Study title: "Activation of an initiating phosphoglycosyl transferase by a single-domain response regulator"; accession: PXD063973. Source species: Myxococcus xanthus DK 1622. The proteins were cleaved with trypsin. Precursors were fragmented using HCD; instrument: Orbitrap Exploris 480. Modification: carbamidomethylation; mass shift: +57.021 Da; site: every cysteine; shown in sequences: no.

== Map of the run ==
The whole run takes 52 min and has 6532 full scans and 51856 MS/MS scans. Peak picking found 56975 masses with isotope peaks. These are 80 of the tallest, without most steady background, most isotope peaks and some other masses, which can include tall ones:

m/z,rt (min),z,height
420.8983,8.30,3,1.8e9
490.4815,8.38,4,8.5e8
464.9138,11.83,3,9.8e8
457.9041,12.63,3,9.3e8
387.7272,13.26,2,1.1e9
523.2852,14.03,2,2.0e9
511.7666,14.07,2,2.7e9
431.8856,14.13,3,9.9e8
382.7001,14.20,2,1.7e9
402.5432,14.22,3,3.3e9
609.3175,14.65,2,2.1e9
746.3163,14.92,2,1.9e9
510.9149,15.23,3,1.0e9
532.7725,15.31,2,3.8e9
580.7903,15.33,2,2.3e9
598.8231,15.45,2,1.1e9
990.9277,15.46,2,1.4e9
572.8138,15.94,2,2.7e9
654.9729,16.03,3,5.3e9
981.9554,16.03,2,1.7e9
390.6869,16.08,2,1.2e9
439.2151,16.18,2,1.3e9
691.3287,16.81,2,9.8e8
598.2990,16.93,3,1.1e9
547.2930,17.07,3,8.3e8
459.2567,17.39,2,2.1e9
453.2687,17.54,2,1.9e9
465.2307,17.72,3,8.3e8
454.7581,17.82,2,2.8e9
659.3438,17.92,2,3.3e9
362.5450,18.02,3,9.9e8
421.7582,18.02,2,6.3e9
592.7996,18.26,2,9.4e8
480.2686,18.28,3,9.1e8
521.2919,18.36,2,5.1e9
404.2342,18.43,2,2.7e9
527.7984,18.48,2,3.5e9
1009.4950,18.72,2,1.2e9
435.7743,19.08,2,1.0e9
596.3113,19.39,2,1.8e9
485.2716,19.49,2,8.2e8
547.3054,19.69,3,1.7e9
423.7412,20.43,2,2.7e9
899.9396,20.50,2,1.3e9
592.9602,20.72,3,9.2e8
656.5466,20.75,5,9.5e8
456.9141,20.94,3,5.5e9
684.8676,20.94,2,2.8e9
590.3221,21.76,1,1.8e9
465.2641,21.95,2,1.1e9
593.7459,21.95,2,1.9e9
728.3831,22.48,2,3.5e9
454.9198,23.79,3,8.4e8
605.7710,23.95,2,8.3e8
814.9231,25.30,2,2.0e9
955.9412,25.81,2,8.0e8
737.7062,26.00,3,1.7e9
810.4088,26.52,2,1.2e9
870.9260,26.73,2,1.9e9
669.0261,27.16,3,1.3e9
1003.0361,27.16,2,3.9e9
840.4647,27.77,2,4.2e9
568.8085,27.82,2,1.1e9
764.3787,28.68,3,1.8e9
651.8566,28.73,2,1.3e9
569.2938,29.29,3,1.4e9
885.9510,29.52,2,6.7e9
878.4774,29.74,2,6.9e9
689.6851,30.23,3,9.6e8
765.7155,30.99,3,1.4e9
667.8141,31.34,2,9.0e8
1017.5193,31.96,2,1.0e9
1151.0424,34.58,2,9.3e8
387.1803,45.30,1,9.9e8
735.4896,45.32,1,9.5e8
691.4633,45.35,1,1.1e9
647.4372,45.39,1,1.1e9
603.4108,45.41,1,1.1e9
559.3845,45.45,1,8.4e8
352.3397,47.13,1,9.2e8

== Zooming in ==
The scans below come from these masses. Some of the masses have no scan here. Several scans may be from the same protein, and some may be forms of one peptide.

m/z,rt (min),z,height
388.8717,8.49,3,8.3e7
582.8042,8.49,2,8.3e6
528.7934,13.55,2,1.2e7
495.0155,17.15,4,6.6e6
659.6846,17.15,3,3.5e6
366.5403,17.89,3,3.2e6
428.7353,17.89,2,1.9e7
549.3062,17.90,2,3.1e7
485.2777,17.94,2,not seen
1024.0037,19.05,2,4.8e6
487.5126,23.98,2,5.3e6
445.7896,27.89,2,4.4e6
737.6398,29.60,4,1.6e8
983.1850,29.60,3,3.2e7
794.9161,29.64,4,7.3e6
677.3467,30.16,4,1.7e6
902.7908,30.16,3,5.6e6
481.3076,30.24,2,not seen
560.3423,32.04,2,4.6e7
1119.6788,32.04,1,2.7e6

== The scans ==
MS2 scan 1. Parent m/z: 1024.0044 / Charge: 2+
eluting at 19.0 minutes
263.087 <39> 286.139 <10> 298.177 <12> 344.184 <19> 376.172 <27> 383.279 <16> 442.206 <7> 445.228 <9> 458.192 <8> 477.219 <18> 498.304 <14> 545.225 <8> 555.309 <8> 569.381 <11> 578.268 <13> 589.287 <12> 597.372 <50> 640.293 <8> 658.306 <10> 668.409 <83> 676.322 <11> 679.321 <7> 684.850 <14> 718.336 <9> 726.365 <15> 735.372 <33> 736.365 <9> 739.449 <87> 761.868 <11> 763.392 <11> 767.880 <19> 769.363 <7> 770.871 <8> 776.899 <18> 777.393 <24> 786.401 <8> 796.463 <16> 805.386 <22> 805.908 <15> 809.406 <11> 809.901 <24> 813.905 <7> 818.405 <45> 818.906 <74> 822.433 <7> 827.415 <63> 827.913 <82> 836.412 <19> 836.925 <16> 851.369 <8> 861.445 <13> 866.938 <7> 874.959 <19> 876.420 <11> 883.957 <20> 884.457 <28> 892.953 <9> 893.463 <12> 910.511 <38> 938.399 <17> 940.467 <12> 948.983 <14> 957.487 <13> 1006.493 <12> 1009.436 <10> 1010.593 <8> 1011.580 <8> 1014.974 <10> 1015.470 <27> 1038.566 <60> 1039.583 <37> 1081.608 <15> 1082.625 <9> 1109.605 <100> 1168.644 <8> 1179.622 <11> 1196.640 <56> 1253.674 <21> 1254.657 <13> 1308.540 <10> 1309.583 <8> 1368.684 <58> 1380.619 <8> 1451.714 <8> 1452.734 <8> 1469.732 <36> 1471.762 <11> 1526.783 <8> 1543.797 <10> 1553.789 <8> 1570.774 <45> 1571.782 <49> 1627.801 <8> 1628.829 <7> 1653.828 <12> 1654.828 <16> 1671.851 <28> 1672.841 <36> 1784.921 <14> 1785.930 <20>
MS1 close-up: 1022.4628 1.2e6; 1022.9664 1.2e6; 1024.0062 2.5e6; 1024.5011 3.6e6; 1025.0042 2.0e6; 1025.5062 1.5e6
Peak identities: {"263.087": "y2", "376.172": "y3", "477.219": "y4", "578.268": "y5", "679.321": "y6", "851.369": "y8", "938.399": "y9", "1009.436": "y10", "1308.540": "y13", "383.279": "b3", "498.304": "b4", "597.372": "b5", "668.409": "b6", "739.449": "b7", "796.463": "b8", "910.511": "b9", "1038.566": "b10", "1109.605": "b11", "555.309": "b11²⁺", "1196.640": "b12", "1253.674": "b13", "1368.684": "b14", "684.850": "b14²⁺", "1469.732": "b15", "735.372": "b15²⁺", "1570.774": "b16", "1671.851": "b17", "836.412": "b17²⁺", "1784.921": "b18", "892.953": "b18²⁺", "957.487": "b19²⁺", "1179.622": "b12-NH3", "676.322": "b14-NH3²⁺", "1451.714": "b15-H2O", "1452.734": "b15-NH3", "726.365": "b15-H2O²⁺", "776.899": "b16-H2O²⁺", "777.393": "b16-NH3²⁺", "1653.828": "b17-H2O", "1654.828": "b17-NH3", "827.415": "b17-H2O²⁺", "827.913": "b17-NH3²⁺", "883.957": "b18-H2O²⁺", "884.457": "b18-NH3²⁺", "948.983": "b19-NH3²⁺", "569.381": "a5", "1081.608": "a11", "1168.644": "a12", "286.139": "int. DVA", "344.184": "int. TLE", "445.228": "int. TTLE", "893.463": "b18²⁺ isotope", "1571.782": "b16 isotope", "1672.841": "b17 isotope", "1785.930": "b18 isotope"}
Candidate peptides:
- LLRDVAAGNQASGDTTTLED [99%]
Source protein: Acetyl-coenzyme A synthetase (acsA, Q1D984)

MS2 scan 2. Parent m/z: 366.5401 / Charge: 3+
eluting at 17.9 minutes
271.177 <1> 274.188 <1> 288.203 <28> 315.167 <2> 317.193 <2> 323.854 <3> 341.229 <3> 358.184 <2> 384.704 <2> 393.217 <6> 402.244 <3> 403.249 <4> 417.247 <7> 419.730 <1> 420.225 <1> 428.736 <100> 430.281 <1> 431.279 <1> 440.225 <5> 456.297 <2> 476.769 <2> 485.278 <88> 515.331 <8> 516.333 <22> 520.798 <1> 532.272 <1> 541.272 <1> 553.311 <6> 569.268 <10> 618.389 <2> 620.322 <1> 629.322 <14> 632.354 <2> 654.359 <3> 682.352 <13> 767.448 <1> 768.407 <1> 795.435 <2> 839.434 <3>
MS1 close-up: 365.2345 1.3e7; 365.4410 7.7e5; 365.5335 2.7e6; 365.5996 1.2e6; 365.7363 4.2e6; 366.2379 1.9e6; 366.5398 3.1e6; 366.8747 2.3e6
Peak identities: {"288.203": "y2", "417.247": "y3", "532.272": "y4", "629.322": "y5", "315.167": "y5²⁺", "393.217": "y6²⁺", "428.736": "y7²⁺", "485.278": "y8²⁺", "323.854": "y8³⁺", "520.798": "y9²⁺", "271.177": "y2-NH3", "768.407": "y6-NH3", "384.704": "y6-NH3²⁺", "839.434": "y7-NH3", "419.730": "y7-H2O²⁺", "420.225": "y7-NH3²⁺", "476.769": "y8-NH3²⁺", "341.229": "int. IAR", "440.225": "int. ARPD"}
Candidate peptides:
- GAIARPDEIR [99%]
Source protein: Acetyl-coenzyme A synthetase (acsA, Q1D984)

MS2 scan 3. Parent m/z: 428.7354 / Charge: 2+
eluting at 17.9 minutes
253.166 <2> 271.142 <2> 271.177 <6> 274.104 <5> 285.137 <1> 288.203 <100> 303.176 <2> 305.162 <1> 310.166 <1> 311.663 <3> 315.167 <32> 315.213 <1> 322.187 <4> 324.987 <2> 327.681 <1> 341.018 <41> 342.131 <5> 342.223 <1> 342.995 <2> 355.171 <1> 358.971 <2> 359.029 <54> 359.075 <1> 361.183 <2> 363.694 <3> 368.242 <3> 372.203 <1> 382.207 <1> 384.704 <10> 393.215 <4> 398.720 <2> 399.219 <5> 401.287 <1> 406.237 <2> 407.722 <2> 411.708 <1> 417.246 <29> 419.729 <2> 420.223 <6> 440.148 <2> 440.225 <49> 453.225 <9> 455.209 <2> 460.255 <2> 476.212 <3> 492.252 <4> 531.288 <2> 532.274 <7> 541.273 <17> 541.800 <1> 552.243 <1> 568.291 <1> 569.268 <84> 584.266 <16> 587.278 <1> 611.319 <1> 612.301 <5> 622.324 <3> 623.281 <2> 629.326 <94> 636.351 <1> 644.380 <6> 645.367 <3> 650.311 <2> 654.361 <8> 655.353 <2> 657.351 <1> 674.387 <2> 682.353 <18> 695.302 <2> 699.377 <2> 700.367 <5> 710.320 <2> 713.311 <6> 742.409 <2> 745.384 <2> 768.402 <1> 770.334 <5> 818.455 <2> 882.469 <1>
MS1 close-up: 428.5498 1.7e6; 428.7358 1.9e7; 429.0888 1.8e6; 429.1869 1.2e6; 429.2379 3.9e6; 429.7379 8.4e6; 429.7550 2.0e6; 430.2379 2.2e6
Compared with scan 2, this peptide measures about 241.14 Da lighter. The two peak together, so the shorter may have broken off the longer in the ion source. Shared peaks include scan 2's y2, y3, y4, y5, y5²⁺ and y6²⁺.
Peak identities: {"288.203": "y2", "417.246": "y3", "532.274": "y4", "629.326": "y5", "315.167": "y5²⁺", "393.215": "y6²⁺", "440.225": "b4", "569.268": "b5", "285.137": "b5²⁺", "682.353": "b6", "271.177": "y2-NH3", "611.319": "y5-H2O", "612.301": "y5-NH3", "768.402": "y6-NH3", "384.704": "y6-NH3²⁺", "552.243": "b5-NH3", "541.273": "a5", "654.361": "a6", "419.729": "p-H2O²⁺", "420.223": "p-NH3²⁺", "342.131": "int. PDE"}
Candidate peptides:
- ARPDEIR [99%]
Source protein: Acetyl-coenzyme A synthetase (acsA, Q1D984)

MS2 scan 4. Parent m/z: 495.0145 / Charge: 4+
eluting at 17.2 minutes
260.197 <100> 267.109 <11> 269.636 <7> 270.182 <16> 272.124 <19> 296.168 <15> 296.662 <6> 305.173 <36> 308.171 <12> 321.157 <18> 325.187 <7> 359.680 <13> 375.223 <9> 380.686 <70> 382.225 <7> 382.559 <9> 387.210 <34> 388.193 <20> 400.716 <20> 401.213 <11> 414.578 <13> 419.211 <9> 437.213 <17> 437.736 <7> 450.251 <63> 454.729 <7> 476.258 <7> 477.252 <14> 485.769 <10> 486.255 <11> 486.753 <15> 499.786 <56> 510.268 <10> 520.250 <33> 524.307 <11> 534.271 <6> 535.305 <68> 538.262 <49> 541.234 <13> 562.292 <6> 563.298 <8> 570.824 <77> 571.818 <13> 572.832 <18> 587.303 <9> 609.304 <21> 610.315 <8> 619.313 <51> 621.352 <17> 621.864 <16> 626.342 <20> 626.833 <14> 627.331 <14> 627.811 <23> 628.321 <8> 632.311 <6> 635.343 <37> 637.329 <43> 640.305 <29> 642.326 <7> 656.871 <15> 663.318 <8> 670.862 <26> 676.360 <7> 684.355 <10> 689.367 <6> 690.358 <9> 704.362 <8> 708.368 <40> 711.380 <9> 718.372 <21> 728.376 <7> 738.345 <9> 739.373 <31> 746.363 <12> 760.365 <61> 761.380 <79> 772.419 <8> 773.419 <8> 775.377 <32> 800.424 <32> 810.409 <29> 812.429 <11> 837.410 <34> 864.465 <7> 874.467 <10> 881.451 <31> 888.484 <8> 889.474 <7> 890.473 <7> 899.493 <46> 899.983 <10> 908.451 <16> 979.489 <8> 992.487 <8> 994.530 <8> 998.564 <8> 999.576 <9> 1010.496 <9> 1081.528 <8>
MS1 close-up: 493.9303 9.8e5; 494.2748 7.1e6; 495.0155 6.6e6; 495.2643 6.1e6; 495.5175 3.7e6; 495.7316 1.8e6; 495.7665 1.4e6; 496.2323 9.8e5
Peak identities: {"260.197": "y2", "375.223": "y3", "587.303": "y5", "800.424": "y7", "400.716": "y7²⁺", "899.493": "y8", "450.251": "y8²⁺", "998.564": "y9", "499.786": "y9²⁺", "535.305": "y10²⁺", "570.824": "y11²⁺", "635.343": "y12²⁺", "670.862": "y13²⁺", "308.171": "b3", "437.213": "b4", "538.262": "b5", "269.636": "b5²⁺", "637.329": "b6", "708.368": "b7", "837.410": "b8", "419.211": "b8²⁺", "908.451": "b9", "454.729": "b9²⁺", "979.489": "b10", "626.342": "y12-H2O²⁺", "626.833": "y12-NH3²⁺", "520.250": "b5-H2O", "619.313": "b6-H2O", "690.358": "b7-H2O", "510.268": "a5", "267.109": "int. HE", "270.182": "int. AVV", "272.124": "int. AEA", "627.331": "y12-NH3²⁺ isotope", "999.576": "y9 isotope"}
Candidate peptides:
- VAHETVAEAAVVGRPDDLK [99%]
Source protein: Acetyl-coenzyme A synthetase (acsA, Q1D984)

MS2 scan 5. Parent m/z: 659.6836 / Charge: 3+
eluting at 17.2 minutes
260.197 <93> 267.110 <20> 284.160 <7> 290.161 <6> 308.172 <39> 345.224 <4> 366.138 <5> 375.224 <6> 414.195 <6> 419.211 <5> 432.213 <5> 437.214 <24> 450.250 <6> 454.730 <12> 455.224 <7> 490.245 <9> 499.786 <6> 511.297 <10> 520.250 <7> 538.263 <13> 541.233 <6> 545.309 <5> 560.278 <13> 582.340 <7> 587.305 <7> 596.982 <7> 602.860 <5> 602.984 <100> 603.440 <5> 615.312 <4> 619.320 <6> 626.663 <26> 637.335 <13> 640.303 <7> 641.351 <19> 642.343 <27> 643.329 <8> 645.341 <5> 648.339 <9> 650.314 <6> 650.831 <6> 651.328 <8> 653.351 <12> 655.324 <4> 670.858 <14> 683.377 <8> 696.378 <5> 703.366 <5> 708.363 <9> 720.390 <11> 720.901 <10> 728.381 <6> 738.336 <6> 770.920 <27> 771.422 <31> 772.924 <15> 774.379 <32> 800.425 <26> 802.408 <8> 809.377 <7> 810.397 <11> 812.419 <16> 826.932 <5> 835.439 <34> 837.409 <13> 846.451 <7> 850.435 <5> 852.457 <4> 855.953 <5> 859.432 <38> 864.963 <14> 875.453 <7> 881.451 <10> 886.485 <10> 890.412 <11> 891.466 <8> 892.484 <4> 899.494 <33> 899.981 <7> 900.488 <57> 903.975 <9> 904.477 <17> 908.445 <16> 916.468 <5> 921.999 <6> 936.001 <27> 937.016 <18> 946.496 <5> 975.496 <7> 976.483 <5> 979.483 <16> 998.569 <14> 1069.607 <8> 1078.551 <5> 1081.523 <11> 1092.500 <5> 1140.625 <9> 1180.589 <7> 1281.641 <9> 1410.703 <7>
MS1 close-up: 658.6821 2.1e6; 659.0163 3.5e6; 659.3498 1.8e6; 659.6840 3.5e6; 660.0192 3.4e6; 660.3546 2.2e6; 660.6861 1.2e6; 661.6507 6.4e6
Same neutral mass as scan 4, at another charge and at about the same time. Shared peaks include scan 4's y3, y5, y7, y8, y8²⁺, y9, y9²⁺ and y13²⁺.
Peak identities: {"260.197": "y2", "375.224": "y3", "490.245": "y4", "587.305": "y5", "800.425": "y7", "899.494": "y8", "450.250": "y8²⁺", "998.569": "y9", "499.786": "y9²⁺", "1069.607": "y10", "1140.625": "y11", "670.858": "y13²⁺", "720.390": "y14²⁺", "770.920": "y15²⁺", "835.439": "y16²⁺", "903.975": "y17²⁺", "602.984": "y17³⁺", "626.663": "y18³⁺", "308.172": "b3", "437.214": "b4", "538.263": "b5", "637.335": "b6", "708.363": "b7", "837.409": "b8", "419.211": "b8²⁺", "908.445": "b9", "454.730": "b9²⁺", "979.483": "b10", "1078.551": "b11", "859.432": "b17²⁺", "826.932": "y16-NH3²⁺", "290.161": "b3-H2O", "520.250": "b5-H2O", "619.320": "b6-H2O", "850.435": "b17-H2O²⁺", "267.110": "int. HE", "771.422": "y15²⁺ isotope", "904.477": "y17²⁺ isotope"}
Candidate peptides:
- VAHETVAEAAVVGRPDDLK [99%]
Source protein: Acetyl-coenzyme A synthetase (acsA, Q1D984)

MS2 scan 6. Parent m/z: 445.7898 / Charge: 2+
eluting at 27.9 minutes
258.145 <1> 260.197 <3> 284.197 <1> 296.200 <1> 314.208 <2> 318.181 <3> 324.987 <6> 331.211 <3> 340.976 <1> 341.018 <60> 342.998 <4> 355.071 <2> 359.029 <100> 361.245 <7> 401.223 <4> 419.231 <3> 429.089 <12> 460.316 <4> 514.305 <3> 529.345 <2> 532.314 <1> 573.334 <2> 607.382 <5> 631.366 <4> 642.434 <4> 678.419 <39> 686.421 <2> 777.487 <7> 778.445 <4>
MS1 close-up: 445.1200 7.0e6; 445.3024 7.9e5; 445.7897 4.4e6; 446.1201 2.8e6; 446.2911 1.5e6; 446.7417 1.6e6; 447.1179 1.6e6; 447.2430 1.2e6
Peak identities: {"260.197": "y2", "361.245": "y3", "460.316": "y4", "607.382": "y5", "678.419": "y6", "777.487": "y7", "284.197": "b3", "296.200": "int. VTL-H2O", "314.208": "int. VTL", "318.181": "int. VAF", "419.231": "int. AFVT"}
Candidate peptides:
- LVAFVTLK [99%]
Source protein: Acetyl-coenzyme A synthetase (acsA, Q1D984)

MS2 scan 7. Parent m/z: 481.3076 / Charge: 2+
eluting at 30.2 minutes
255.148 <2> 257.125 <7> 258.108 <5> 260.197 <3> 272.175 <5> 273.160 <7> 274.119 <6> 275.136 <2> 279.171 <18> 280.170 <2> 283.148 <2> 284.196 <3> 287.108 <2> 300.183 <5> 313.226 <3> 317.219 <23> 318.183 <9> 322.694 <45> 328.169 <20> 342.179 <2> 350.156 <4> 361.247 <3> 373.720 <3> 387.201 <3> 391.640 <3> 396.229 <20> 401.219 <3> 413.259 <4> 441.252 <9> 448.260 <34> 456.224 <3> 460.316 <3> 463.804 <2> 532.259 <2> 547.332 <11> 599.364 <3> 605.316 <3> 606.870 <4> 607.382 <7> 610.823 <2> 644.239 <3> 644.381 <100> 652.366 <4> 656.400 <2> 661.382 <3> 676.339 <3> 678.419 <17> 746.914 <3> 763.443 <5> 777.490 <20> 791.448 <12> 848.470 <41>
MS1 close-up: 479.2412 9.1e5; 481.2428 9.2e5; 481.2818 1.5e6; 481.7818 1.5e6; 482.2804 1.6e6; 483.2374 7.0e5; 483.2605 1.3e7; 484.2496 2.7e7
Against scan 6, this peptide measures about 71.04 Da heavier. Recurring here: that scan's y2, y3, y4, y5, y6 and y7.
Peak identities: {"260.197": "y2", "361.247": "y3", "460.316": "y4", "607.382": "y5", "678.419": "y6", "777.490": "y7", "284.196": "b3", "661.382": "y6-NH3"}
Candidate peptides:
- ALVAFVTLK [90%]
Source protein: Acetyl-coenzyme A synthetase (acsA, Q1D984)

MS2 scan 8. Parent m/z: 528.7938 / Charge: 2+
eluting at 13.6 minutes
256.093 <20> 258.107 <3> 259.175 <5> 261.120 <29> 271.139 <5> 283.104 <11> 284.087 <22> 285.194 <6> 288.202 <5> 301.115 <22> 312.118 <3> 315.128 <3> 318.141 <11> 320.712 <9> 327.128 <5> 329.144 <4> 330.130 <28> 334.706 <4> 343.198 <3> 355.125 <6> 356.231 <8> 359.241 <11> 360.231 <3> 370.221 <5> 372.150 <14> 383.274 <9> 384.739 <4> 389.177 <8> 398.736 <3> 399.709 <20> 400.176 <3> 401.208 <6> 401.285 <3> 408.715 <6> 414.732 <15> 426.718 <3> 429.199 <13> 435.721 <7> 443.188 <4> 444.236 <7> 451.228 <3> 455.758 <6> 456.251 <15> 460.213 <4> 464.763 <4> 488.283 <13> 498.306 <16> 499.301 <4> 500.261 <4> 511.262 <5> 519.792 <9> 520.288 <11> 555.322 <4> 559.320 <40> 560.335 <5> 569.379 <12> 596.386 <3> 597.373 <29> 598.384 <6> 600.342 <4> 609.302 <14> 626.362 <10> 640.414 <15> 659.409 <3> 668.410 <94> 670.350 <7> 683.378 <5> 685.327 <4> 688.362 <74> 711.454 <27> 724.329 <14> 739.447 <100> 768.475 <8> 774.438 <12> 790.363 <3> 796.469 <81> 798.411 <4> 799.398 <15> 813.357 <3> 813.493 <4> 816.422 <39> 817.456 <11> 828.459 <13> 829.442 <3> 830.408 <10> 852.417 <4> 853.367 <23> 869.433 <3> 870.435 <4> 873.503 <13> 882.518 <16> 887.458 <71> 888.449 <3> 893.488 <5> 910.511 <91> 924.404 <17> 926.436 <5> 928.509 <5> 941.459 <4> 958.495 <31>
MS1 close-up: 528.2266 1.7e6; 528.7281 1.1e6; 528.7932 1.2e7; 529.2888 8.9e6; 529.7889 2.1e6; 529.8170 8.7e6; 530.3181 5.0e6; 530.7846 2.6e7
Relative to scan 1, the neutral mass is about 990.42 Da lighter. Recurring here: that scan's b3, b4, b5, b6, b7, b8 and b9.
Peak identities: {"261.120": "y2", "318.141": "y3", "389.177": "y4", "460.213": "y5", "830.408": "y8", "383.274": "b3", "498.306": "b4", "597.373": "b5", "668.410": "b6", "334.706": "b6²⁺", "739.447": "b7", "370.221": "b7²⁺", "796.469": "b8", "398.736": "b8²⁺", "910.511": "b9", "455.758": "b9²⁺", "301.115": "y3-NH3", "372.150": "y4-NH3", "443.188": "y5-NH3", "893.488": "b9-NH3", "569.379": "a5", "640.414": "a6", "711.454": "a7", "768.475": "a8", "882.518": "a9", "519.792": "p-H2O²⁺", "520.288": "p-NH3²⁺"}
Candidate peptides:
- LLRDVAAGNQ [99%]
Source protein: Acetyl-coenzyme A synthetase (acsA, Q1D984)

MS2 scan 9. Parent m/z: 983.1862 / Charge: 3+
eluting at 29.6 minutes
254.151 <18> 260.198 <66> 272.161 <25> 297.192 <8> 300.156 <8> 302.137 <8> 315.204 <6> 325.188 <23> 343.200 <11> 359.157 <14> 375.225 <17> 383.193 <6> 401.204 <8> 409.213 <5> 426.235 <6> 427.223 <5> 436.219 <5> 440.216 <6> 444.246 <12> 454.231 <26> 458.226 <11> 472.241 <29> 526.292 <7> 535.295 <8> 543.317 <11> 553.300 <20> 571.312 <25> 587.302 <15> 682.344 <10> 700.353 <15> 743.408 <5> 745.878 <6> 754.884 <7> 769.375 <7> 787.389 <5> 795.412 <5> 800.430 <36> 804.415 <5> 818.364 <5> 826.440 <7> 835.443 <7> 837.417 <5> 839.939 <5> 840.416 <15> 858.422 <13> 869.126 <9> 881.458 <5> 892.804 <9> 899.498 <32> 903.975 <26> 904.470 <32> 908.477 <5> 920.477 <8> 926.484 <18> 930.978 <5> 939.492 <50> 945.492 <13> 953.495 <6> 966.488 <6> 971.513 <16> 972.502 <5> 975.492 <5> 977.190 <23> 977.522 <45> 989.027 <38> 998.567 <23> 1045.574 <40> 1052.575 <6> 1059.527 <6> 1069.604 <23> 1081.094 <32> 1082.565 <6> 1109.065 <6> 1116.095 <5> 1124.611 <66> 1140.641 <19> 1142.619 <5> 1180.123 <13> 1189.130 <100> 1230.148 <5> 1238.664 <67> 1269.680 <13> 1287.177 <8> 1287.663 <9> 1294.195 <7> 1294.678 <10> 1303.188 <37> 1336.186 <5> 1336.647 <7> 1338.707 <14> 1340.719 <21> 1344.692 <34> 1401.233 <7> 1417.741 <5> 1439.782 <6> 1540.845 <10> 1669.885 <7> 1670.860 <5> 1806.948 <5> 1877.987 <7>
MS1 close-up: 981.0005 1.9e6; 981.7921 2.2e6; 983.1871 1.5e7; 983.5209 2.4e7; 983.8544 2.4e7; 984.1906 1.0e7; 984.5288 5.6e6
Compared with scan 5, this peptide measures about 970.51 Da heavier. Recurring here: scan 5's y5, y7, y8, y9, y10, y11, y16²⁺ and y17²⁺. Shifted by that mass, divided by the ion's charge: that scan's b8²⁺ to 904.470 (b18²⁺ here), b17²⁺ to 1344.692 (b27²⁺ here), y17³⁺ to 926.484 (y27³⁺ here).
Peak identities: {"260.198": "y2", "375.225": "y3", "587.302": "y5", "743.408": "y6", "800.430": "y7", "899.498": "y8", "998.567": "y9", "1069.604": "y10", "535.295": "y10²⁺", "1140.641": "y11", "1269.680": "y12", "1340.719": "y13", "1439.782": "y14", "1540.845": "y15", "1669.885": "y16", "835.443": "y16²⁺", "1806.948": "y17", "903.975": "y17²⁺", "1877.987": "y18", "939.492": "y18²⁺", "989.027": "y19²⁺", "1045.574": "y20²⁺", "1081.094": "y21²⁺", "1124.611": "y22²⁺", "1189.130": "y23²⁺", "1238.664": "y24²⁺", "1303.188": "y25²⁺", "1338.707": "y26²⁺", "892.804": "y26³⁺", "926.484": "y27³⁺", "1417.741": "y28²⁺", "945.492": "y28³⁺", "272.161": "b3", "343.200": "b4", "472.241": "b5", "571.312": "b6", "700.353": "b7", "787.389": "b8", "858.422": "b9", "971.513": "b10", "754.884": "b15²⁺", "804.415": "b16²⁺", "839.939": "b17²⁺", "904.470": "b18²⁺", "975.492": "b20²⁺", "1287.177": "b26²⁺", "1344.692": "b27²⁺", "1401.233": "b28²⁺", "526.292": "y10-H2O²⁺", "826.440": "y16-H2O²⁺", "1116.095": "y22-NH3²⁺", "1180.123": "y23-H2O²⁺", "1230.148": "y24-NH3²⁺", "1294.195": "y25-H2O²⁺", "1294.678": "y25-NH3²⁺", "254.151": "b3-H2O", "325.188": "b4-H2O", "454.231": "b5-H2O", "553.300": "b6-H2O", "682.344": "b7-H2O", "769.375": "b8-H2O", "840.416": "b9-H2O", "953.495": "b10-H2O", "1052.575": "b11-H2O", "745.878": "b15-H2O²⁺", "795.412": "b16-H2O²⁺", "930.978": "b19-H2O²⁺", "966.488": "b20-H2O²⁺", "1336.186": "b27-NH3²⁺", "315.204": "a4", "444.246": "a5", "543.317": "a6", "977.190": "p-H2O³⁺", "977.522": "p-NH3³⁺", "300.156": "int. AEV", "302.137": "int. TAE", "359.157": "int. GTAE", "401.204": "int. TAEV"}
Candidate peptides:
- LGTAEVESALVAHETVAEAAVVGRPDDLK [99%]
Source protein: Acetyl-coenzyme A synthetase (acsA, Q1D984)

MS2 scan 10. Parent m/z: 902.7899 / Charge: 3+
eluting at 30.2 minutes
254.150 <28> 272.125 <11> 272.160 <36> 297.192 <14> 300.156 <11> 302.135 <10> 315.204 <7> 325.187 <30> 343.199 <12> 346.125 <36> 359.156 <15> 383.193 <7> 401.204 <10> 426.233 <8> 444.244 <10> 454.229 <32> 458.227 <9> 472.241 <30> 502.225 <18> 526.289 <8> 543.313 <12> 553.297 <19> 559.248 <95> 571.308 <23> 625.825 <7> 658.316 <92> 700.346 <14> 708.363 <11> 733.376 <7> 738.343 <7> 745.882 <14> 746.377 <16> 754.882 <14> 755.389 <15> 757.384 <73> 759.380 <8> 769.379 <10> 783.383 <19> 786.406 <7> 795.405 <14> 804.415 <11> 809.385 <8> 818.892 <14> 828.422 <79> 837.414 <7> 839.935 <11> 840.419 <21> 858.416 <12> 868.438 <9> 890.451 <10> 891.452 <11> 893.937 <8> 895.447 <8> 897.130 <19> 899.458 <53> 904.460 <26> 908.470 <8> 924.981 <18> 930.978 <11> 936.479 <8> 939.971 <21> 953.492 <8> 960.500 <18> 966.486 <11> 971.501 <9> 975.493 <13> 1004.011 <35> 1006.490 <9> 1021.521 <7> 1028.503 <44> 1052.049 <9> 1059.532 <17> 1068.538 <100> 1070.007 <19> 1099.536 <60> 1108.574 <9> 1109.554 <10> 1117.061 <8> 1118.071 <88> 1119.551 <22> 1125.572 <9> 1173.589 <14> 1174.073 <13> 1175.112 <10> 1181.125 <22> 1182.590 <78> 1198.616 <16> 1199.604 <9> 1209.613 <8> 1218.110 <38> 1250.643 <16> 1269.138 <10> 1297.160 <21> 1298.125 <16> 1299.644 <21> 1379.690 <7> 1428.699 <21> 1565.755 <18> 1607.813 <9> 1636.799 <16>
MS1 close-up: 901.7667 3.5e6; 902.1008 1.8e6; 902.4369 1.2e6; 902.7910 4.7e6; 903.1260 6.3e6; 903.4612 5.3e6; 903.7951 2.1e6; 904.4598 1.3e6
Compared with scan 9, the neutral mass is about 241.19 Da lighter. Recurring here: scan 9's b7, b9, b10, b15²⁺, b16²⁺, b17²⁺, b18²⁺ and b20²⁺. Moved by the same mass: that scan's y6 to 502.225 (y4 here), y7 to 559.248 (y5 here), y8 to 658.316 (y6 here), y9 to 757.384 (y7 here), y10 to 828.422 (y8 here).
Peak identities: {"346.125": "y3", "502.225": "y4", "559.248": "y5", "658.316": "y6", "757.384": "y7", "828.422": "y8", "899.458": "y9", "1028.503": "y10", "1099.536": "y11", "1198.616": "y12", "1299.644": "y13", "1428.699": "y14", "1565.755": "y15", "783.383": "y15²⁺", "1636.799": "y16", "818.892": "y16²⁺", "868.438": "y17²⁺", "924.981": "y18²⁺", "960.500": "y19²⁺", "1004.011": "y20²⁺", "1068.538": "y21²⁺", "1118.071": "y22²⁺", "1182.590": "y23²⁺", "1218.110": "y24²⁺", "1297.160": "y26²⁺", "272.160": "b3", "343.199": "b4", "472.241": "b5", "571.308": "b6", "700.346": "b7", "858.416": "b9", "971.501": "b10", "754.882": "b15²⁺", "1607.813": "b16", "804.415": "b16²⁺", "839.935": "b17²⁺", "904.460": "b18²⁺", "939.971": "b19²⁺", "975.493": "b20²⁺", "1181.125": "b24²⁺", "1059.532": "y21-H2O²⁺", "1109.554": "y22-NH3²⁺", "1173.589": "y23-H2O²⁺", "1174.073": "y23-NH3²⁺", "254.150": "b3-H2O", "325.187": "b4-H2O", "454.229": "b5-H2O", "553.297": "b6-H2O", "769.379": "b8-H2O", "840.419": "b9-H2O", "953.492": "b10-H2O", "745.882": "b15-H2O²⁺", "795.405": "b16-H2O²⁺", "895.447": "b18-H2O²⁺", "930.978": "b19-H2O²⁺", "966.486": "b20-H2O²⁺", "315.204": "a4", "444.244": "a5", "543.313": "a6", "272.125": "int. AEA", "300.156": "int. AEV", "302.135": "int. TAE", "359.156": "int. GTAE", "401.204": "int. TAEV", "746.377": "b15-H2O²⁺ isotope", "755.389": "b15²⁺ isotope"}
Candidate peptides:
- LGTAEVESALVAHETVAEAAVVGRPDD [99%]
Source protein: Acetyl-coenzyme A synthetase (acsA, Q1D984)

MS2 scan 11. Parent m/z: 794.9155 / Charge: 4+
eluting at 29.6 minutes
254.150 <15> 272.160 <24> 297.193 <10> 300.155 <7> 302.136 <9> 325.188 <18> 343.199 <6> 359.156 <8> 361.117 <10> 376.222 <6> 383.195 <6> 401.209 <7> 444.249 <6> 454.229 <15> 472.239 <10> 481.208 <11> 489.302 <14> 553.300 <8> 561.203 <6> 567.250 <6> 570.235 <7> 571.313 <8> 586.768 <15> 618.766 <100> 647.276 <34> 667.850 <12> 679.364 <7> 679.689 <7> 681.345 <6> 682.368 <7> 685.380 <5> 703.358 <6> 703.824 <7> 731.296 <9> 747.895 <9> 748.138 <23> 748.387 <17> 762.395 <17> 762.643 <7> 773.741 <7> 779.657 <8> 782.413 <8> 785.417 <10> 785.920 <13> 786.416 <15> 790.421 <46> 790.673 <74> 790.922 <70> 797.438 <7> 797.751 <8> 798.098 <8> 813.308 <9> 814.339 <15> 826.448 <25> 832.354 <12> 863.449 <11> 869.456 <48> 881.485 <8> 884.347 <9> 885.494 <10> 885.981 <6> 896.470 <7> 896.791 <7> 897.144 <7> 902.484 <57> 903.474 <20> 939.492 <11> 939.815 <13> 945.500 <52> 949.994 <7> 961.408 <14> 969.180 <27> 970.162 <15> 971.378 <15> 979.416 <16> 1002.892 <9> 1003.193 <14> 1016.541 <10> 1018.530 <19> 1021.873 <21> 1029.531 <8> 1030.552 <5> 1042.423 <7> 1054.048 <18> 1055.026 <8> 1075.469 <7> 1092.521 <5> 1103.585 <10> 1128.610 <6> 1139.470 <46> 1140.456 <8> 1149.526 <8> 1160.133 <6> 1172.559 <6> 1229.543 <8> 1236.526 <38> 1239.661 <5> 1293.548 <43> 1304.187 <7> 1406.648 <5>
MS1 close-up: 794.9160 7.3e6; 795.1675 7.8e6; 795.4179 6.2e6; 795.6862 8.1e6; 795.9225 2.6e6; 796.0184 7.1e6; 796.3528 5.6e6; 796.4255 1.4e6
Relative to scan 9, this peptide measures about 229.10 Da heavier. The peaks in common include that scan's b3, b4, b5 and b6. Shifted by that mass, divided by the ion's charge: that scan's y2 to 489.302 (y5 here), y7 to 1029.531 (y10 here), y8 to 1128.610 (y11 here), y16²⁺ to 949.994 (y19²⁺ here), y17²⁺ to 1018.530 (y20²⁺ here).
Peak identities: {"376.222": "y4", "489.302": "y5", "1029.531": "y10", "1128.610": "y11", "685.380": "y14²⁺", "785.417": "y16²⁺", "885.494": "y18²⁺", "949.994": "y19²⁺", "1018.530": "y20²⁺", "679.364": "y20³⁺", "1054.048": "y21²⁺", "1103.585": "y22²⁺", "1160.133": "y23²⁺", "773.741": "y23³⁺", "797.438": "y24³⁺", "826.448": "y25³⁺", "869.456": "y26³⁺", "902.484": "y27³⁺", "945.500": "y28³⁺", "969.180": "y29³⁺", "1021.873": "y31³⁺", "272.160": "b3", "343.199": "b4", "472.239": "b5", "571.313": "b6", "896.791": "b27³⁺", "254.150": "b3-H2O", "325.188": "b4-H2O", "454.229": "b5-H2O", "553.300": "b6-H2O", "444.249": "a5", "790.421": "p-H2O⁴⁺", "790.673": "p-NH3⁴⁺", "300.155": "int. AEV", "302.136": "int. TAE", "359.156": "int. GTAE", "401.209": "int. TAEV", "785.920": "y16²⁺ isotope", "786.416": "y16²⁺ 2nd isotope", "790.922": "p-NH3⁴⁺ isotope"}
Candidate peptides:
- LGTAEVESALVAHETVAEAAVVGRPDDLKGTA [99%]
Source protein: Acetyl-coenzyme A synthetase (acsA, Q1D984)

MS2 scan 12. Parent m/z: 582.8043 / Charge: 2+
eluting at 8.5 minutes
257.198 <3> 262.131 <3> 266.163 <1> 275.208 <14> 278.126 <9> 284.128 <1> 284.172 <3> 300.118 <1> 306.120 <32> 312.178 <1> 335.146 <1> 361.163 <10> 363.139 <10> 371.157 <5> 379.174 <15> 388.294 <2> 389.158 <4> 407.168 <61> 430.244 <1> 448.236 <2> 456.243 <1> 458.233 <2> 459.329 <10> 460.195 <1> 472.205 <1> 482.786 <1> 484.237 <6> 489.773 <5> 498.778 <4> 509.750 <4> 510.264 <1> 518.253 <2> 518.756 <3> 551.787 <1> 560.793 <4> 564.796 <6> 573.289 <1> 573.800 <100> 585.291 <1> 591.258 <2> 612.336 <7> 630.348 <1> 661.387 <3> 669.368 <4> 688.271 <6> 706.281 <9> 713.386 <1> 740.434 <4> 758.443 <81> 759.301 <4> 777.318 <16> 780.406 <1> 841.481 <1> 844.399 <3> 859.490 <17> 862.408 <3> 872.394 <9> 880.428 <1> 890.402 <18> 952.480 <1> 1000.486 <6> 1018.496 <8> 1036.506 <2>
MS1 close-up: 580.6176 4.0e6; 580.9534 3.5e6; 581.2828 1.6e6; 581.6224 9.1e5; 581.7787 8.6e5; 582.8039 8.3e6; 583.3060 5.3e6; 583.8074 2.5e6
Peak identities: {"275.208": "y2", "388.294": "y3", "459.329": "y4", "661.387": "y6", "758.443": "y7", "859.490": "y8", "430.244": "y8²⁺", "498.778": "y9²⁺", "306.120": "b3", "407.168": "b4", "591.258": "b6", "706.281": "b7", "777.318": "b8", "389.158": "b8²⁺", "890.402": "b9", "1018.496": "b10", "509.750": "b10²⁺", "257.198": "y2-H2O", "740.434": "y7-H2O", "841.481": "y8-H2O", "489.773": "y9-H2O²⁺", "688.271": "b7-H2O", "759.301": "b8-H2O", "872.394": "b9-H2O", "1000.486": "b10-H2O", "278.126": "a3", "379.174": "a4", "862.408": "a9", "573.800": "p-H2O²⁺", "300.118": "int. PSD", "371.157": "int. PSDA", "612.336": "int. PSDALK"}
Candidate peptides:
- (pyro)-QGHTPSDALKK [99%]
Source protein: Acetyl-coenzyme A synthetase (acsA, Q1D984)

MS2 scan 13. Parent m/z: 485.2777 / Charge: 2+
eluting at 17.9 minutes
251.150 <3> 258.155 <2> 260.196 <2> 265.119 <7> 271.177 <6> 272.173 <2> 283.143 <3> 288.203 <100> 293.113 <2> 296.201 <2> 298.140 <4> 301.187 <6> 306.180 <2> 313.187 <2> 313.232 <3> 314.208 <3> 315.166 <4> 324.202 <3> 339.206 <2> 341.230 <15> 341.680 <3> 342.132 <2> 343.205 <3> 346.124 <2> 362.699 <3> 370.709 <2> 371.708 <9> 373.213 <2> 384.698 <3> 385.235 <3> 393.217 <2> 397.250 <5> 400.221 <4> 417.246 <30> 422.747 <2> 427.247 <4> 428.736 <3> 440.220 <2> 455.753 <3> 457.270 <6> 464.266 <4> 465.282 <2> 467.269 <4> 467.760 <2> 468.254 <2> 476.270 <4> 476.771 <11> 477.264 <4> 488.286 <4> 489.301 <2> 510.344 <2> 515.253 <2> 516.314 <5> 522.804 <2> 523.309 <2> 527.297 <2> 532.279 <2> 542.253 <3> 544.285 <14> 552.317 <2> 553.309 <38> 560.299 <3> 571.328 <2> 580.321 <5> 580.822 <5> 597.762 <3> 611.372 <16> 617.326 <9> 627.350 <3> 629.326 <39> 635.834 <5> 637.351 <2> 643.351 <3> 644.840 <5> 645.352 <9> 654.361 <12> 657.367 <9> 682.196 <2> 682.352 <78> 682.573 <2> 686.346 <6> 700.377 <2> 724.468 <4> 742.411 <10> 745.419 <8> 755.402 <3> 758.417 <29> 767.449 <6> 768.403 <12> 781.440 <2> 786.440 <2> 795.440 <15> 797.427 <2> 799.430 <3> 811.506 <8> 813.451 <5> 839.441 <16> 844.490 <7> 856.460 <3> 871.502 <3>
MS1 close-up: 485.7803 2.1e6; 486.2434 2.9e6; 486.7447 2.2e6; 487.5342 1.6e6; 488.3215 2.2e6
Compared with scan 3, this peptide measures about 113.08 Da heavier. The peaks in common include that scan's y2, y3, y5, y5²⁺ and y6²⁺. Shifted by that mass, divided by the ion's charge: that scan's b4 to 553.309 (b5 here), b5 to 682.352 (b6 here), b5²⁺ to 341.680 (b6²⁺ here), b6 to 795.440 (b7 here).
Peak identities: {"288.203": "y2", "417.246": "y3", "629.326": "y5", "315.166": "y5²⁺", "393.217": "y6²⁺", "856.460": "y7", "428.736": "y7²⁺", "341.230": "b3", "553.309": "b5", "682.352": "b6", "341.680": "b6²⁺", "795.440": "b7", "271.177": "y2-NH3", "400.221": "y3-NH3", "768.403": "y6-NH3", "839.441": "y7-NH3", "324.202": "b3-NH3", "313.232": "a3", "654.361": "a6", "476.270": "p-H2O²⁺", "342.132": "int. PDE"}
Candidate peptides:
- IARPDEIR [99%]
Source protein: Acetyl-coenzyme A synthetase (acsA, Q1D984)

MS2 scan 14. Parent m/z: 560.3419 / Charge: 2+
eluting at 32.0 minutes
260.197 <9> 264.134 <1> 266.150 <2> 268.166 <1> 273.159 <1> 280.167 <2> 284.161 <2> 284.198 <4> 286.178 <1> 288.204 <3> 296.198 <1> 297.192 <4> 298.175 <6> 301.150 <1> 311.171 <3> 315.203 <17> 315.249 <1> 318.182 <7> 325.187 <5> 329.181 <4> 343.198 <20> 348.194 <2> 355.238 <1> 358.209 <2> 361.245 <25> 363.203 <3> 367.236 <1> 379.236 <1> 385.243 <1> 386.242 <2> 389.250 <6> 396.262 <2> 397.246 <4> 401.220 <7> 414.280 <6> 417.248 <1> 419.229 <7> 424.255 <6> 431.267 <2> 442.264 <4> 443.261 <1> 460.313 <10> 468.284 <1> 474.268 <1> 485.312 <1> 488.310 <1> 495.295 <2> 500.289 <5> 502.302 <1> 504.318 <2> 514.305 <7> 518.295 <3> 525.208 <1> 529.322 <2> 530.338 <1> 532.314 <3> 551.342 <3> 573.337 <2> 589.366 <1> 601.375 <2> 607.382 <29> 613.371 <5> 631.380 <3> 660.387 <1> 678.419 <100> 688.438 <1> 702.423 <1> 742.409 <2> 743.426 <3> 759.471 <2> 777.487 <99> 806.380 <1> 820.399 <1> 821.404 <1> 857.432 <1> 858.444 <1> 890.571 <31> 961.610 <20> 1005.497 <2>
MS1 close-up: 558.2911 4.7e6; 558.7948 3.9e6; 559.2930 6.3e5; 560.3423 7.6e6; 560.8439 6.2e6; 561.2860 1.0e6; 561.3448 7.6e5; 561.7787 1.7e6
Relative to scan 7, this peptide measures about 158.07 Da heavier. Shared peaks include scan 7's y2, y3, y4, y5, y6 and y7. Moved by the same mass: scan 7's b3 to 442.264 (b5 here).
Peak identities: {"260.197": "y2", "361.245": "y3", "460.313": "y4", "607.382": "y5", "678.419": "y6", "777.487": "y7", "389.250": "y7²⁺", "890.571": "y8", "961.610": "y9", "343.198": "b4", "442.264": "b5", "589.366": "y5-H2O", "759.471": "y7-H2O", "325.187": "b4-H2O", "424.255": "b5-H2O", "495.295": "b6-H2O", "315.203": "a4", "551.342": "p-H2O²⁺", "268.166": "int. TAL-H2O", "284.198": "int. ALV", "286.178": "int. TAL", "318.182": "int. VAF", "348.194": "int. FVT", "385.243": "int. TALV", "417.248": "int. VAFV", "419.229": "int. AFVT", "431.267": "int. LVAF"}
Candidate peptides:
- GTALVAFVTLK [99%]
Source protein: Acetyl-coenzyme A synthetase (acsA, Q1D984)

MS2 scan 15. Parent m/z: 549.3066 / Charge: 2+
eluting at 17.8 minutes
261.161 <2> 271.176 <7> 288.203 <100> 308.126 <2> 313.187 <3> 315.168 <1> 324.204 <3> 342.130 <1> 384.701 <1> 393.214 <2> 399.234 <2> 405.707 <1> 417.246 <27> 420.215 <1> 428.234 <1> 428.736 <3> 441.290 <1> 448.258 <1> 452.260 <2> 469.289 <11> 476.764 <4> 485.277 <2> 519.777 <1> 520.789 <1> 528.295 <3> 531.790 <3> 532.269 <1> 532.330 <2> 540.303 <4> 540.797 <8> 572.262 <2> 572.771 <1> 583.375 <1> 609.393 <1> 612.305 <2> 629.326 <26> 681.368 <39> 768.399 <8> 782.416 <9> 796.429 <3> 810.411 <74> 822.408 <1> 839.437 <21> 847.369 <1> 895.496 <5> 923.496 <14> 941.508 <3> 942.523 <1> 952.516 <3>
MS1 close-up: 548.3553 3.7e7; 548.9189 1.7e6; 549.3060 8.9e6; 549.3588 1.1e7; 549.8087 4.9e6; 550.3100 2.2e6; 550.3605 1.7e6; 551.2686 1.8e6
The same neutral mass as scan 2, at another charge and at about the same time. The peaks in common include scan 2's y2, y3, y4, y5, y5²⁺, y6²⁺, y7²⁺ and y8²⁺.
Peak identities: {"288.203": "y2", "417.246": "y3", "532.269": "y4", "629.326": "y5", "315.168": "y5²⁺", "393.214": "y6²⁺", "428.736": "y7²⁺", "485.277": "y8²⁺", "313.187": "b4", "469.289": "b5", "681.368": "b7", "810.411": "b8", "405.707": "b8²⁺", "923.496": "b9", "271.176": "y2-NH3", "399.234": "y3-H2O", "612.305": "y5-NH3", "768.399": "y6-NH3", "384.701": "y6-NH3²⁺", "839.437": "y7-NH3", "952.516": "y8-NH3", "476.764": "y8-NH3²⁺", "452.260": "b5-NH3", "782.416": "a8", "895.496": "a9", "540.303": "p-H2O²⁺", "540.797": "p-NH3²⁺", "342.130": "int. PDE"}
Candidate peptides:
- GAIARPDEIR [99%]
Source protein: Acetyl-coenzyme A synthetase (acsA, Q1D984)

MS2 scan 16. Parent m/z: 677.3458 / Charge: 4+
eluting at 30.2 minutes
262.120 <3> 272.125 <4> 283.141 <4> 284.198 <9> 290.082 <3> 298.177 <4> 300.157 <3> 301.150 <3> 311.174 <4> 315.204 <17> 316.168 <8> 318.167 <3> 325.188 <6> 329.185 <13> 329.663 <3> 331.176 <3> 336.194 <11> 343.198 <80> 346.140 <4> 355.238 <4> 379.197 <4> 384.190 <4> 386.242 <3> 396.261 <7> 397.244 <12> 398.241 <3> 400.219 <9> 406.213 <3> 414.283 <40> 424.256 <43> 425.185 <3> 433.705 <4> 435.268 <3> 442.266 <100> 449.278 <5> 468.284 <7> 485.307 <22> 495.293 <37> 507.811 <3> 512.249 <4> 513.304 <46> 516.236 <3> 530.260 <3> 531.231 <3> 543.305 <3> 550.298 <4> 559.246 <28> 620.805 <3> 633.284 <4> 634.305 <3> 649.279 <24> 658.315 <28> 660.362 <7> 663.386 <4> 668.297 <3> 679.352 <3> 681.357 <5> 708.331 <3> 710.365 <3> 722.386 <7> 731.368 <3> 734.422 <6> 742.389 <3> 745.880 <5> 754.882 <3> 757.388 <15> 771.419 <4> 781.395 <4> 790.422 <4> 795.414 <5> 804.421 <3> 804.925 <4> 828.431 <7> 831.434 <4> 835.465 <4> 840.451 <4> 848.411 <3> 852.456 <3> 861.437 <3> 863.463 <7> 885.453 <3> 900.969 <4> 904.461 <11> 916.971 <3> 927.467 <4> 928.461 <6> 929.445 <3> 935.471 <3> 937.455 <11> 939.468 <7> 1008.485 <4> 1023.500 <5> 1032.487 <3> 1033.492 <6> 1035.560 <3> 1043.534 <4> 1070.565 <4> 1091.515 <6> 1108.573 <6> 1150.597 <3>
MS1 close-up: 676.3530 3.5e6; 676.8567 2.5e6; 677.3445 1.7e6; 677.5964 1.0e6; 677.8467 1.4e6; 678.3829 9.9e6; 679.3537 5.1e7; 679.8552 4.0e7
Same neutral mass as scan 10, in a different charge state and at about the same time. Shared peaks include that scan's b4, b15²⁺, b16²⁺, b18²⁺, y5, y6, y7 and y8.
Peak identities: {"559.246": "y5", "658.315": "y6", "329.663": "y6²⁺", "757.388": "y7", "379.197": "y7²⁺", "828.431": "y8", "343.198": "b4", "1070.565": "b11", "754.882": "b15²⁺", "804.421": "b16²⁺", "904.461": "b18²⁺", "325.188": "b4-H2O", "745.880": "b15-H2O²⁺", "795.414": "b16-H2O²⁺", "315.204": "a4", "272.125": "int. AEA", "284.198": "int. ALV", "300.157": "int. AEV", "355.238": "int. ALVA", "804.925": "b16²⁺ isotope"}
Candidate peptides:
- LGTAEVESALVAHETVAEAAVVGRPDD [65%]
- anything else [35%]
Source protein: Acetyl-coenzyme A synthetase (acsA, Q1D984), if the peptide is right

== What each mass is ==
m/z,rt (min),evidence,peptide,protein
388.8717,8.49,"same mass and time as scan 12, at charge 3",(pyro)-QGHTPSDALKK,acsA
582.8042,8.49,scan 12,(pyro)-QGHTPSDALKK,acsA
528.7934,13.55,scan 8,LLRDVAAGNQ,acsA
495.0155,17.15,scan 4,VAHETVAEAAVVGRPDDLK,acsA
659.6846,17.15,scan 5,VAHETVAEAAVVGRPDDLK,acsA
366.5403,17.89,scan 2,GAIARPDEIR,acsA
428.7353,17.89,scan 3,ARPDEIR,acsA
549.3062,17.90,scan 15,GAIARPDEIR,acsA
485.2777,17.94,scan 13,IARPDEIR,acsA
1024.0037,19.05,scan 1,LLRDVAAGNQASGDTTTLED,acsA
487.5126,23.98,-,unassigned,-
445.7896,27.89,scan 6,LVAFVTLK,acsA
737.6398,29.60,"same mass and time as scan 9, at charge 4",LGTAEVESALVAHETVAEAAVVGRPDDLK,acsA
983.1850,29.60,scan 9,LGTAEVESALVAHETVAEAAVVGRPDDLK,acsA
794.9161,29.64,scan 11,LGTAEVESALVAHETVAEAAVVGRPDDLKGTA,acsA
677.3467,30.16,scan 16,LGTAEVESALVAHETVAEAAVVGRPDD (uncertain),"acsA, if the peptide is right"
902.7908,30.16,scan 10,LGTAEVESALVAHETVAEAAVVGRPDD,acsA
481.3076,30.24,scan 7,ALVAFVTLK,acsA
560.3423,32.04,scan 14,GTALVAFVTLK,acsA
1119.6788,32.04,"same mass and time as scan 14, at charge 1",GTALVAFVTLK,acsA

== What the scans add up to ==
- Scans 1, 2, 3, 4, 5, 6, 7, 8, 9, 10, 11, 12, 13, 14 and 15: 13 peptides of Acetyl-coenzyme A synthetase (acsA, Q1D984). These scans cover residues 540-590, 601-610 and 627-646 of its 658 residues. Scan 16 may belong here too.